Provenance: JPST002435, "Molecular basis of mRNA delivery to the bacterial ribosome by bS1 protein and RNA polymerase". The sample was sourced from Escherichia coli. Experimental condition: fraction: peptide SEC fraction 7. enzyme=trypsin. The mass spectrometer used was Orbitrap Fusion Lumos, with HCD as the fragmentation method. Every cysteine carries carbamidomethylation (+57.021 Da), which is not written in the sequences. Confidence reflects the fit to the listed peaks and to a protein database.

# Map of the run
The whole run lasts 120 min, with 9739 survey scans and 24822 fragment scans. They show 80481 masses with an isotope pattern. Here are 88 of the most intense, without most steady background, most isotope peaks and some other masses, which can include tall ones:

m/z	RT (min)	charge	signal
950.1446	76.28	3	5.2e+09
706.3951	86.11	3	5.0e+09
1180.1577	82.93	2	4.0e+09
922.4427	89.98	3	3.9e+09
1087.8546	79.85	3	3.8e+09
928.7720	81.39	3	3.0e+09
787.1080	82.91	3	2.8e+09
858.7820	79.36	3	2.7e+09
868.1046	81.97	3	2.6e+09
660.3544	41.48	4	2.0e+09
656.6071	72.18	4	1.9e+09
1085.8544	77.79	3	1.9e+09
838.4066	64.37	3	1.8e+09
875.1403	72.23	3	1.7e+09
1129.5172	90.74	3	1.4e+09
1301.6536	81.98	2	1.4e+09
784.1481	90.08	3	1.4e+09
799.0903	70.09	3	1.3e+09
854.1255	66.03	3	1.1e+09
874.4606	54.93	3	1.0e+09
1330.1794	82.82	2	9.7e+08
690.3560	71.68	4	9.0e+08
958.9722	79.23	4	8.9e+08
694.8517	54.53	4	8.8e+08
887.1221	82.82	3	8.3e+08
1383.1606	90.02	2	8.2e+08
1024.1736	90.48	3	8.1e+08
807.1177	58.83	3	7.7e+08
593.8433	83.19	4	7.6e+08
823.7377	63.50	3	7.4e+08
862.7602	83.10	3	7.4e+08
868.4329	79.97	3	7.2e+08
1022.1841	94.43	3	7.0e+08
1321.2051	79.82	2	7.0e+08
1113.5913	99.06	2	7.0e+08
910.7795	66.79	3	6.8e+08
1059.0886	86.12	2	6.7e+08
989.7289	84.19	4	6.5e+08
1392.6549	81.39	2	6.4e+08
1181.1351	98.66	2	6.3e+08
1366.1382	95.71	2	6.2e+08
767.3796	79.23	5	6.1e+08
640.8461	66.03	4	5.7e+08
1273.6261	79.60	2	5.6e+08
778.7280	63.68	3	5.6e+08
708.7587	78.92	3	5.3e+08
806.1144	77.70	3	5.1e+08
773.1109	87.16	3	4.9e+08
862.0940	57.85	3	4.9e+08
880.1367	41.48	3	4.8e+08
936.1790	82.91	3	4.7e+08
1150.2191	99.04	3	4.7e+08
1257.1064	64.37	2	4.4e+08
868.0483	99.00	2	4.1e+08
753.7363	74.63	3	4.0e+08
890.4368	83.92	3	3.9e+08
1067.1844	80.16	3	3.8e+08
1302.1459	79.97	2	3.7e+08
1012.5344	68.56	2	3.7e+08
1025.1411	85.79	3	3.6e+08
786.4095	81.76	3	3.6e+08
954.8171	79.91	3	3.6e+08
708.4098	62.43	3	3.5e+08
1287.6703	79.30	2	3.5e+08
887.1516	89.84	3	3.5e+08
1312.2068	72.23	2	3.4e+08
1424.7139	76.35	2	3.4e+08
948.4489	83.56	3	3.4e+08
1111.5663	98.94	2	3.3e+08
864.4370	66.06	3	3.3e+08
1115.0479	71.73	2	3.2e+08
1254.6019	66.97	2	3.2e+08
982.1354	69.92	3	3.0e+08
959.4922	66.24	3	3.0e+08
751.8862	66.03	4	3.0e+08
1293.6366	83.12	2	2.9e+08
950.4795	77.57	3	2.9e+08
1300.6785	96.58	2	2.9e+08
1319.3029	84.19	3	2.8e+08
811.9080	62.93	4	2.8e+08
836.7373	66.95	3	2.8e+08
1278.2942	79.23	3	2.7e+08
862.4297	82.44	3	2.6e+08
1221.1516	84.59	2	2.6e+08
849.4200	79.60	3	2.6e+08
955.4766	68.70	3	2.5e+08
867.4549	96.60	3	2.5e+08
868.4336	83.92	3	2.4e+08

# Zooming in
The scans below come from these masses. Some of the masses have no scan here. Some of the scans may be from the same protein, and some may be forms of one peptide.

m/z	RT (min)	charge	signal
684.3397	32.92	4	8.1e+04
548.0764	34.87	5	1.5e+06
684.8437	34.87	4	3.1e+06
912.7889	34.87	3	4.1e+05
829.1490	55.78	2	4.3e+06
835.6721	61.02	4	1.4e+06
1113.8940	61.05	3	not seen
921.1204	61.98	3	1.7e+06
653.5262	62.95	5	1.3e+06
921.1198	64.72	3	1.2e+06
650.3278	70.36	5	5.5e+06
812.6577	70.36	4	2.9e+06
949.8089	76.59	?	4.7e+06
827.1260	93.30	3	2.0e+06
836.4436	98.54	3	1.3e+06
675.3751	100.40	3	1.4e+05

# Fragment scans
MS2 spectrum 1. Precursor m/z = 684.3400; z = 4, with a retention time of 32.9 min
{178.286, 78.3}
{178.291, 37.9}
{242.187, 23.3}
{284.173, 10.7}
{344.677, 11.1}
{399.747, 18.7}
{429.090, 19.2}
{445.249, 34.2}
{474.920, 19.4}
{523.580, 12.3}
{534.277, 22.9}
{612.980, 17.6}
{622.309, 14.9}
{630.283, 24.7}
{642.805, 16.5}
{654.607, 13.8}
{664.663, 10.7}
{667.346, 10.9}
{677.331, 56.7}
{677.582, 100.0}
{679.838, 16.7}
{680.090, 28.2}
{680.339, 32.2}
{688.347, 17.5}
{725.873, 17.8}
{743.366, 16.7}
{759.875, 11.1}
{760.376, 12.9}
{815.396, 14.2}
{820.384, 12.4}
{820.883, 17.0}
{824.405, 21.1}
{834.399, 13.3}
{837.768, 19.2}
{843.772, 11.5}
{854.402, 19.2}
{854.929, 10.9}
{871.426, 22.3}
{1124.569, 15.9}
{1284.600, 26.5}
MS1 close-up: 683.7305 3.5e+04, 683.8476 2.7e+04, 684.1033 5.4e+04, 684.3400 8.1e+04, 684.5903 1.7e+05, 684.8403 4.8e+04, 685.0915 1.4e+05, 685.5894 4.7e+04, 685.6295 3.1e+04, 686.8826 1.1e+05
Proposed sequence: M(ox)EAAGKPT(-h2o)DKPNLVCGPVQICWHK - very low; alternatively M(ox)EAAGKPTD(-h2o)KPNLVCGPVQICWHK - very low; alternatively M(ox)E(-h2o)AAGKPTDKPNLVCGPVQICWHK - very low
The site of the modification is ambiguous.
From: Glutamate decarboxylase beta (gadB, P69911) (or a close relative), if the peptide is right
Assigned peaks, assuming the first: [(284.17, "y2"), (534.28, "y8++"), (630.28, "y4"), (642.81, "y10++"), (664.66, "b19+++"), (679.84, "precursor-H2O++++"), (680.09, "precursor-H2O++++ isotope"), (680.34, "precursor-H2O++++ 2nd isotope"), (725.87, "b14++"), (743.37, "y5"), (834.40, "b16++"), (854.40, "y6-NH3"), (871.43, "y6"), (1124.57, "y9"), (1284.60, "y10")]

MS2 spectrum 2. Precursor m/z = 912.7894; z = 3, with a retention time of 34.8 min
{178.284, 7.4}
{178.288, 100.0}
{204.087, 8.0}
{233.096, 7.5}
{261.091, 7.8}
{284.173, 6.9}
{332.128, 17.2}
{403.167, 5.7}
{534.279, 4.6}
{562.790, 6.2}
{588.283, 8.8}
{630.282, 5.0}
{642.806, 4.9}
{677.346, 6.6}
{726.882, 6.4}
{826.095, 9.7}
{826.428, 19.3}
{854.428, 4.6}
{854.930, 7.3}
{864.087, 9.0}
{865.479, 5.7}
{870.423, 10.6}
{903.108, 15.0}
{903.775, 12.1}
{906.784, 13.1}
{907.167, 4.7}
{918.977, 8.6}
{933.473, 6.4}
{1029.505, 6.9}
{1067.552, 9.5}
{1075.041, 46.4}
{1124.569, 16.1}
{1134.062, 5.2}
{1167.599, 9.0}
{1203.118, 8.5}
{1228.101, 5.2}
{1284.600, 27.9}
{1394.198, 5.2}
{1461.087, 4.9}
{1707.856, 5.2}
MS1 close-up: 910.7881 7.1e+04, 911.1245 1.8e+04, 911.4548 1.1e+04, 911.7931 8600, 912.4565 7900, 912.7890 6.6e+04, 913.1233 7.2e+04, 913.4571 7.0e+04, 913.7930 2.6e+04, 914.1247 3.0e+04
Proposed sequence: MEAAGKPTDKPNLVCGPVQICWHK - very high
From: Glutamate decarboxylase beta (gadB, P69911) (or a close relative)
Assigned peaks: [(233.10, "a2"), (261.09, "b2"), (284.17, "y2"), (332.13, "b3"), (403.17, "b4"), (534.28, "y8++"), (562.79, "y9++"), (588.28, "b6"), (630.28, "y4"), (642.81, "y10++"), (677.35, "b13++"), (726.88, "b14++"), (826.10, "y22+++"), (826.43, "y22+++ isotope"), (854.43, "y14++"), (854.93, "y14++ isotope"), (906.78, "precursor-H2O+++"), (933.47, "b18++"), (1029.51, "b10"), (1067.55, "y8"), (1075.04, "y18++"), (1124.57, "y9"), (1134.06, "b21++"), (1167.60, "y20++"), (1203.12, "y21++"), (1284.60, "y10"), (1707.86, "y14")]

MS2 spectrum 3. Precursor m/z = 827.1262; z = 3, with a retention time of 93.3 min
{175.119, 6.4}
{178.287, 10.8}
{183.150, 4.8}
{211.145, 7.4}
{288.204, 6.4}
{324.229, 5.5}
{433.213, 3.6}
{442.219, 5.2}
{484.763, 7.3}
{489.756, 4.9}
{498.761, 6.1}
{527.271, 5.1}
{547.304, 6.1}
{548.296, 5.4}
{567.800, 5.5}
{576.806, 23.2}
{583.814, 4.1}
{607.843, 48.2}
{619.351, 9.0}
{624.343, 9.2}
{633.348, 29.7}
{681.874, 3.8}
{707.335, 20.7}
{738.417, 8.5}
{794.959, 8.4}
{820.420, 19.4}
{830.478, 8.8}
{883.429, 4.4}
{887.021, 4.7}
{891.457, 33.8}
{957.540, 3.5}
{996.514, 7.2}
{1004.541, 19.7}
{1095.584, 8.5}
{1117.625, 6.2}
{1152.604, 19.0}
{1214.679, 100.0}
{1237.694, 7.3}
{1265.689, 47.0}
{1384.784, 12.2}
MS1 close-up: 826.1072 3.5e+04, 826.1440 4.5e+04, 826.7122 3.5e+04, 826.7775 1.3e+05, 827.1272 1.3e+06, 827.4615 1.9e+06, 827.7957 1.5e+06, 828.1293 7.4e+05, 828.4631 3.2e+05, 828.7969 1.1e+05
Proposed sequence: LEGRDPNTLVGLPLIALCQMLR - very high
From: 7-methyl-GTP pyrophosphatase (yceF, P58626)
Assigned peaks: [(175.12, "y1"), (183.15, "internal LP-CO"), (211.15, "internal LP"), (288.20, "y2"), (324.23, "internal LPL"), (433.21, "b8-H2O++"), (442.22, "b8++"), (489.76, "b9-H2O++"), (498.76, "b9++"), (547.30, "y4"), (548.30, "b10++"), (567.80, "b11-H2O++"), (576.81, "b11++"), (607.84, "y10++"), (624.34, "b12-H2O++"), (633.35, "b12++"), (681.87, "b13++"), (707.34, "y5"), (738.42, "b14++"), (794.96, "b15++"), (820.42, "y6"), (830.48, "b16++"), (883.43, "b8"), (887.02, "b17++"), (891.46, "y7"), (996.51, "b9"), (1004.54, "y8"), (1095.58, "b10"), (1117.63, "y9"), (1152.60, "b11"), (1214.68, "y10"), (1237.69, "a12"), (1265.69, "b12"), (1384.78, "y12")]

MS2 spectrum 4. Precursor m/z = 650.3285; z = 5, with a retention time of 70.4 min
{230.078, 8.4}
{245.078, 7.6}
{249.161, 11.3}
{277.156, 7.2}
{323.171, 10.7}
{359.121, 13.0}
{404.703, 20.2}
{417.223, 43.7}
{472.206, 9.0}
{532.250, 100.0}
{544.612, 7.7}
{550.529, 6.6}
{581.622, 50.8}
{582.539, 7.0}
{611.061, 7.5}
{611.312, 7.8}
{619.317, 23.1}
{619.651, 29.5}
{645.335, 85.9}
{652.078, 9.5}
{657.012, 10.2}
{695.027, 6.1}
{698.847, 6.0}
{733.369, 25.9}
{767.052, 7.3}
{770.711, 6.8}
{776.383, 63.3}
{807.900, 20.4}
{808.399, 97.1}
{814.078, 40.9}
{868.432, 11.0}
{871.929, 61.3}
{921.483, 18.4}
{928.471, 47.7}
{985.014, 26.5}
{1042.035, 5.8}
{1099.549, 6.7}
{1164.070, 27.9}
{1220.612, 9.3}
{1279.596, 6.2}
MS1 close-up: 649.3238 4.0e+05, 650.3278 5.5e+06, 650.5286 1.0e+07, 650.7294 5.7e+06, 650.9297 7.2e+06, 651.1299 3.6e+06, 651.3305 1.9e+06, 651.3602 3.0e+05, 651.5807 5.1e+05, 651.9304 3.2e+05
Proposed sequence: RFPLHEMRDDVAFQIINDELYLDGNAR - high
From: Glutamate decarboxylase beta (gadB, P69911) (or a close relative)
Assigned peaks: [(230.08, "internal ND"), (245.08, "internal DE"), (249.16, "internal LY-CO"), (277.16, "internal LY"), (323.17, "y6++"), (359.12, "internal NDE"), (404.70, "y7++"), (417.22, "y4"), (472.21, "internal INDE"), (532.25, "y5"), (581.62, "b14+++"), (619.32, "b15+++"), (619.65, "b15+++ isotope"), (645.34, "y6"), (657.01, "b16+++"), (695.03, "b17+++"), (698.85, "b11++"), (733.37, "b18+++"), (776.38, "b19+++"), (807.90, "b13++"), (808.40, "y7"), (814.08, "b20+++"), (868.43, "b21+++"), (871.93, "b14++"), (921.48, "y8"), (928.47, "b15++"), (985.01, "b16++"), (1042.04, "b17++"), (1099.55, "b18++"), (1164.07, "b19++"), (1220.61, "b20++"), (1279.60, "y11")]

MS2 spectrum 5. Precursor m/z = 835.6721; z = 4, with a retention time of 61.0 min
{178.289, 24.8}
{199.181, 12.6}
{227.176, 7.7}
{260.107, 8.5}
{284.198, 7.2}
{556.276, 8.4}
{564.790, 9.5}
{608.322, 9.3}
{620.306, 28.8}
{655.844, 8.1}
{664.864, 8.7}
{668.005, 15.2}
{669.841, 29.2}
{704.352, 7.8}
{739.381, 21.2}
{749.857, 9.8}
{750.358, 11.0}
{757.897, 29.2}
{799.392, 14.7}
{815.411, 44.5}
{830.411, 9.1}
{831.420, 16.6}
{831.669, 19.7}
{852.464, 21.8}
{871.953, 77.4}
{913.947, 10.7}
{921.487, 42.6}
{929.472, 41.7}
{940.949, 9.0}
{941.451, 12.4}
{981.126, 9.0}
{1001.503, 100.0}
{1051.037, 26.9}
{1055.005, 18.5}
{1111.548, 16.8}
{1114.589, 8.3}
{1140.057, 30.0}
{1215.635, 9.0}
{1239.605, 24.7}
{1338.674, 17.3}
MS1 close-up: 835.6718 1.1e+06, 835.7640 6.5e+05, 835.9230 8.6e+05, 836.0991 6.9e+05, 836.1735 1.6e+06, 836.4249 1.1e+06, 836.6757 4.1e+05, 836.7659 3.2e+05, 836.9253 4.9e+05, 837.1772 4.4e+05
Proposed sequence: YPDHLIIGSDQVCVLDGEITGKPLTEENAR - high
From: 7-methyl-GTP pyrophosphatase (yceF, P58626)
Assigned peaks: [(199.18, "internal LI-CO"), (227.18, "internal LI"), (260.11, "internal VC"), (284.20, "internal IIG"), (556.28, "b10++"), (608.32, "y11++"), (620.31, "b11++"), (664.86, "y12++"), (668.01, "y18+++"), (669.84, "b12++"), (739.38, "b6"), (749.86, "b13++"), (750.36, "b13++ isotope"), (757.90, "y14++"), (799.39, "b14++"), (815.41, "y15++"), (831.42, "precursor-NH3++++"), (831.67, "precursor-NH3++++ isotope"), (852.46, "b7"), (871.95, "y16++"), (921.49, "y17++"), (929.47, "y8"), (1001.50, "y18++"), (1051.04, "y19++"), (1111.55, "b10"), (1114.59, "y10"), (1215.64, "y11"), (1239.61, "b11"), (1338.67, "b12")]

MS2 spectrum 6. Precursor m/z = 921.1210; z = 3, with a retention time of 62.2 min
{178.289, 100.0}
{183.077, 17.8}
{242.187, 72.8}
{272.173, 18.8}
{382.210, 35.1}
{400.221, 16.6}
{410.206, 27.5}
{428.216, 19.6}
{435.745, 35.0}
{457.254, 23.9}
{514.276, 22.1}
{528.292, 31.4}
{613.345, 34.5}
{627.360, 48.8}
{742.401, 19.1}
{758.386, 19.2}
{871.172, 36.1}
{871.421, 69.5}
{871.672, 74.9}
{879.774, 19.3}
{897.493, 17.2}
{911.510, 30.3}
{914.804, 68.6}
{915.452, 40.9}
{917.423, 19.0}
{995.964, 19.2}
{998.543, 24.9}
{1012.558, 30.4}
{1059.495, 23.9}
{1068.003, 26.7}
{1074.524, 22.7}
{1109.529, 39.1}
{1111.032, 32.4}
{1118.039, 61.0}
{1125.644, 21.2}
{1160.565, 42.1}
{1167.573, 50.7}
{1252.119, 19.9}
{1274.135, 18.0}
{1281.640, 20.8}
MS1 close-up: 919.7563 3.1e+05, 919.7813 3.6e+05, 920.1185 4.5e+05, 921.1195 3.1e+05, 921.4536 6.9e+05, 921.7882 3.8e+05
Proposed sequence: EAGGIVSDFTGGHNYMLTGNIVAGNPR(me) - very low
From: Nus factor SuhB (suhB, P0ADG6), if the peptide is right
Assigned peaks: [(183.08, "b2-H2O"), (400.22, "a5"), (410.21, "b5-H2O"), (428.22, "b5"), (457.25, "y4"), (528.29, "y5"), (627.36, "y6"), (911.51, "y9"), (915.45, "precursor-NH3+++"), (917.42, "b18-NH3++"), (1012.56, "y10"), (1059.50, "b21-NH3++"), (1068.00, "b21++"), (1074.52, "y20++"), (1109.53, "y21-NH3++"), (1118.04, "y21++"), (1125.64, "y11"), (1167.57, "y22++")]

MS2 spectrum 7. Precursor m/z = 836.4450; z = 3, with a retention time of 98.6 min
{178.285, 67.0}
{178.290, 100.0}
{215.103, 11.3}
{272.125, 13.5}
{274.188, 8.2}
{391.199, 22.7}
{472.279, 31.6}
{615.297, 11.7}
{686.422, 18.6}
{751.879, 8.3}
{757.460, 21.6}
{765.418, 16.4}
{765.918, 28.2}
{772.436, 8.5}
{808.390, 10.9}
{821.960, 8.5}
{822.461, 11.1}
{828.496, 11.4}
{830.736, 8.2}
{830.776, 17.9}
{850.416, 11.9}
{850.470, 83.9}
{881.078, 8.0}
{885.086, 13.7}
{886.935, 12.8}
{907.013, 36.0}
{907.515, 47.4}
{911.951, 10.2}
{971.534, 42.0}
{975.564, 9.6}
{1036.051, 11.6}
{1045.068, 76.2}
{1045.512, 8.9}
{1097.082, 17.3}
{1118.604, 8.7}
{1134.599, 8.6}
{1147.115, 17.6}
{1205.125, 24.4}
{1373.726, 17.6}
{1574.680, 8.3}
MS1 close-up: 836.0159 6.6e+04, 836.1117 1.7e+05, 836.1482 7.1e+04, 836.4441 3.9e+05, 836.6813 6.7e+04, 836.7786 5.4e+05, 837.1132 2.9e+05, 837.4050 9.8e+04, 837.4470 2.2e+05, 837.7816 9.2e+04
Proposed sequence: VDGFFEIGLRPWDFAAGELLVR - very high
From: Nus factor SuhB (suhB, P0ADG6)
Assigned peaks: [(215.10, "b2"), (272.13, "b3"), (274.19, "y2"), (686.42, "y6"), (757.46, "y7"), (765.42, "y13++"), (765.92, "y13++ isotope"), (808.39, "b7"), (821.96, "y14++"), (822.46, "y14++ isotope"), (828.50, "y8"), (830.78, "precursor-NH3+++"), (850.47, "y15++"), (907.01, "y16++"), (907.52, "y16++ isotope"), (971.53, "y17++"), (975.56, "y9"), (1045.07, "y18++"), (1118.60, "y19++"), (1134.60, "b10"), (1147.12, "y20++"), (1373.73, "y12")]

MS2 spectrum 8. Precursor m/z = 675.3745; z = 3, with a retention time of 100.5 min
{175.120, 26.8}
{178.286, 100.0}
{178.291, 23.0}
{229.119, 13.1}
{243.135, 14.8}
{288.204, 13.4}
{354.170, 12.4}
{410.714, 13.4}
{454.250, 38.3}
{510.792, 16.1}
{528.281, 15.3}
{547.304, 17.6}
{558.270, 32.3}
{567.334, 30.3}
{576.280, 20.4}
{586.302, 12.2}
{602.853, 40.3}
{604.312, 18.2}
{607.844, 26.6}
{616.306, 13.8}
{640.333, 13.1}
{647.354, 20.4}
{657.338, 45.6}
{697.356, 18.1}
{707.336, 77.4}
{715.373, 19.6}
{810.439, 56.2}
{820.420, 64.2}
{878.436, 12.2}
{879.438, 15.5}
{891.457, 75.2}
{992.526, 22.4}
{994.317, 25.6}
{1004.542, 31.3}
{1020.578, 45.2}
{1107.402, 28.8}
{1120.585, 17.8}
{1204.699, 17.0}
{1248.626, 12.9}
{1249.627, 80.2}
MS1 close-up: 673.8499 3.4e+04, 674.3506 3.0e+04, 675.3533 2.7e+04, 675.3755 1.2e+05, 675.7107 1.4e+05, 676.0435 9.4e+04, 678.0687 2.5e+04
Against scan 3, this peptide measures about 455.26 Da lighter. The peaks in common include that scan's y1, y2, y4, y5, y6, y7, y8 and y10++. Moved by the same mass: that scan's b10 to 640.33 (b6 here), b11 to 697.36 (b7 here), b12 to 810.44 (b8 here).
Proposed sequence: DPNTLVGLPLIALCQMLR - high
From: 7-methyl-GTP pyrophosphatase (yceF, P58626)
Assigned peaks: [(175.12, "y1"), (288.20, "y2"), (354.17, "y5++"), (410.71, "y6++"), (547.30, "y4"), (607.84, "y10++"), (640.33, "b6"), (697.36, "b7"), (707.34, "y5"), (810.44, "b8"), (820.42, "y6"), (891.46, "y7"), (1004.54, "y8"), (1020.58, "b10"), (1204.70, "b12")]

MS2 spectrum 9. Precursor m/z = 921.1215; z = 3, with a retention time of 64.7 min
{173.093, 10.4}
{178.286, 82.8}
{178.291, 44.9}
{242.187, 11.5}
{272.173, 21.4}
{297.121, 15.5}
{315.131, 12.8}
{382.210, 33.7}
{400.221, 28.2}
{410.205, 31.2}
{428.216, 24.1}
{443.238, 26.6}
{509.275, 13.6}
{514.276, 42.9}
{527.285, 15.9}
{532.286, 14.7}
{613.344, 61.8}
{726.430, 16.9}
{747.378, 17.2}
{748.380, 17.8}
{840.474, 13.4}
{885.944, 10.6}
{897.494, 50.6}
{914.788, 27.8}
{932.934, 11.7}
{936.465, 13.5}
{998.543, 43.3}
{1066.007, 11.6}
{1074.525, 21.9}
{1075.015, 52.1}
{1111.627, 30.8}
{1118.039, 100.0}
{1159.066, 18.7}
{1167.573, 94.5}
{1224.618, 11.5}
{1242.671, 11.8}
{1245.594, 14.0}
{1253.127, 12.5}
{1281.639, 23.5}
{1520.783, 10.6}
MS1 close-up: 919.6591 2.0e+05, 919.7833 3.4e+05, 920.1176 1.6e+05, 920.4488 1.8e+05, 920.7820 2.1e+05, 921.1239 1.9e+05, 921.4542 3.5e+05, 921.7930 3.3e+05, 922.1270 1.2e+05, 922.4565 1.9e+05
Proposed sequence: no confident match

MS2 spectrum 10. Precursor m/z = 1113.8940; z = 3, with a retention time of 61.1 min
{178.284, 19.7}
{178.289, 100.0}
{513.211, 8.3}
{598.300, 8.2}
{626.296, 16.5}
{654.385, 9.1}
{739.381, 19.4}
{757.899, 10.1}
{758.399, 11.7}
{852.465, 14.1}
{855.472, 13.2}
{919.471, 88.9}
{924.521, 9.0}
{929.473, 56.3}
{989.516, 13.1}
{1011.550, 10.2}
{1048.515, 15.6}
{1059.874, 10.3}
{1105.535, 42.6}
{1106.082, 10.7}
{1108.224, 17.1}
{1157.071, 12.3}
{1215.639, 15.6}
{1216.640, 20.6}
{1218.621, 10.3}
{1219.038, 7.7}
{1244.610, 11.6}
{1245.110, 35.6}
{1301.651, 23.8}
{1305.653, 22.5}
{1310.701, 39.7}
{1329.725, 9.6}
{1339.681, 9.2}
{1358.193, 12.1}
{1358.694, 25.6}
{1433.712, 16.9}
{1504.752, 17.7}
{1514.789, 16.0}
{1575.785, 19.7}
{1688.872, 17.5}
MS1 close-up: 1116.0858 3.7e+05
The same neutral mass as scan 5, in a different charge state and at about the same time. Shared peaks include that scan's b6, b7, y8, y11 and y14++.
Proposed sequence: YPDHLIIGSDQVCVLDGEITGKPLTEENAR - low
From: 7-methyl-GTP pyrophosphatase (yceF, P58626), if the peptide is right
Assigned peaks: [(513.21, "b4"), (598.30, "a5"), (626.30, "b5"), (739.38, "b6"), (757.90, "y14++"), (758.40, "y14++ isotope"), (852.47, "b7"), (929.47, "y8"), (1108.22, "precursor-NH3+++"), (1215.64, "y11"), (1216.64, "y11 isotope"), (1244.61, "y23++"), (1514.79, "y14")]

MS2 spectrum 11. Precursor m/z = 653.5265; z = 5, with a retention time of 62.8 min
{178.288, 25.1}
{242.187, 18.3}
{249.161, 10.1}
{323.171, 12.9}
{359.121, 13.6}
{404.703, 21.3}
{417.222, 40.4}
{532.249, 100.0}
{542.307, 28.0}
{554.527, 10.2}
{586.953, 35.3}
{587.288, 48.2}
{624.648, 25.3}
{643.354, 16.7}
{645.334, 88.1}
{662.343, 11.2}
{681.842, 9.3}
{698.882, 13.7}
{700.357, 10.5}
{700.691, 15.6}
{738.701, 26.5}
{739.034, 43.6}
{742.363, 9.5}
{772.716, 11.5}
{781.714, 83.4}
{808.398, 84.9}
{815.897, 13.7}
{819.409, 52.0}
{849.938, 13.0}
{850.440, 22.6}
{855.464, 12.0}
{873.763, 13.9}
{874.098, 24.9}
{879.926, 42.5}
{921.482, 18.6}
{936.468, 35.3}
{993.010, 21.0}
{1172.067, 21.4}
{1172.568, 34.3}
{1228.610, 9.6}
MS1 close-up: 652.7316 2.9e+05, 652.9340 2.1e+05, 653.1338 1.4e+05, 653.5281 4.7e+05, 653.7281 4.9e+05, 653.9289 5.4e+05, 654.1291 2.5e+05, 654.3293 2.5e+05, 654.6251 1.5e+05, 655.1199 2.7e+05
Relative to scan 4, the neutral mass is about 15.99 Da heavier. Recurring here: that scan's y4, y5, y6, y6++, y7, y7++ and y8. Moved by the same mass, divided by the ion's charge: that scan's b13++ to 815.90, b14++ to 879.93, b14+++ to 586.95, b15++ to 936.47, b15+++ to 624.65.
Proposed sequence: RFPLHEM(ox)RDDVAFQIINDELYLDGNAR - high
From: Glutamate decarboxylase beta (gadB, P69911) (or a close relative)
Assigned peaks: [(323.17, "y6++"), (359.12, "internal NDE"), (404.70, "y7++"), (417.22, "y4"), (532.25, "y5"), (586.95, "b14+++"), (587.29, "b14+++ isotope"), (624.65, "b15+++"), (645.33, "y6"), (662.34, "b16+++"), (700.36, "b17+++"), (700.69, "b17+++ isotope"), (738.70, "b18+++"), (739.03, "b18+++ isotope"), (742.36, "b12++"), (781.71, "b19+++"), (808.40, "y7"), (815.90, "b13++"), (819.41, "b20+++"), (873.76, "b21+++"), (874.10, "b21+++ isotope"), (879.93, "b14++"), (921.48, "y8"), (936.47, "b15++"), (993.01, "b16++"), (1172.07, "b19++"), (1172.57, "b19++ isotope"), (1228.61, "b20++")]

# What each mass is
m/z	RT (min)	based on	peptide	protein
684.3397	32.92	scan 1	M(ox)EAAGKPT(-h2o)DKPNLVCGPVQICWHK (only a guess)	gadB (or a close relative), if the peptide is right
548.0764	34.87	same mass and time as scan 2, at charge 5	MEAAGKPTDKPNLVCGPVQICWHK	gadB (or a close relative)
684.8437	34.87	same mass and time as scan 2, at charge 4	MEAAGKPTDKPNLVCGPVQICWHK	gadB (or a close relative)
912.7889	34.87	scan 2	MEAAGKPTDKPNLVCGPVQICWHK	gadB (or a close relative)
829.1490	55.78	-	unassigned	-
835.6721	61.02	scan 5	YPDHLIIGSDQVCVLDGEITGKPLTEENAR	yceF
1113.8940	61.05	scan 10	YPDHLIIGSDQVCVLDGEITGKPLTEENAR (uncertain)	yceF, if the peptide is right
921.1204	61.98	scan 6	EAGGIVSDFTGGHNYMLTGNIVAGNPR(me) (only a guess)	suhB, if the peptide is right
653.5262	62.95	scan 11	RFPLHEM(ox)RDDVAFQIINDELYLDGNAR	gadB (or a close relative)
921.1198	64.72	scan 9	unassigned	-
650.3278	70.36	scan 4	RFPLHEMRDDVAFQIINDELYLDGNAR	gadB (or a close relative)
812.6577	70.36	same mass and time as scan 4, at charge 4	RFPLHEMRDDVAFQIINDELYLDGNAR	gadB (or a close relative)
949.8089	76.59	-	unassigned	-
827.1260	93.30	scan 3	LEGRDPNTLVGLPLIALCQMLR	yceF
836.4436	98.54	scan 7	VDGFFEIGLRPWDFAAGELLVR	suhB
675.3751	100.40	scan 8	DPNTLVGLPLIALCQMLR	yceF

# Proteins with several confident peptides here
- Scans 2, 4 and 11: 2 peptides of Glutamate decarboxylase beta (gadB, P69911). These scans cover residues 31-57 and 145-168 of its 466 residues. Each could also come from a close relative. Scan 1 may belong here too.
- Scans 3, 5 and 8: 3 peptides of 7-methyl-GTP pyrophosphatase (yceF, P58626). These scans cover residues 60-89 and 164-185 of its 194 residues. Scan 10 may belong here too.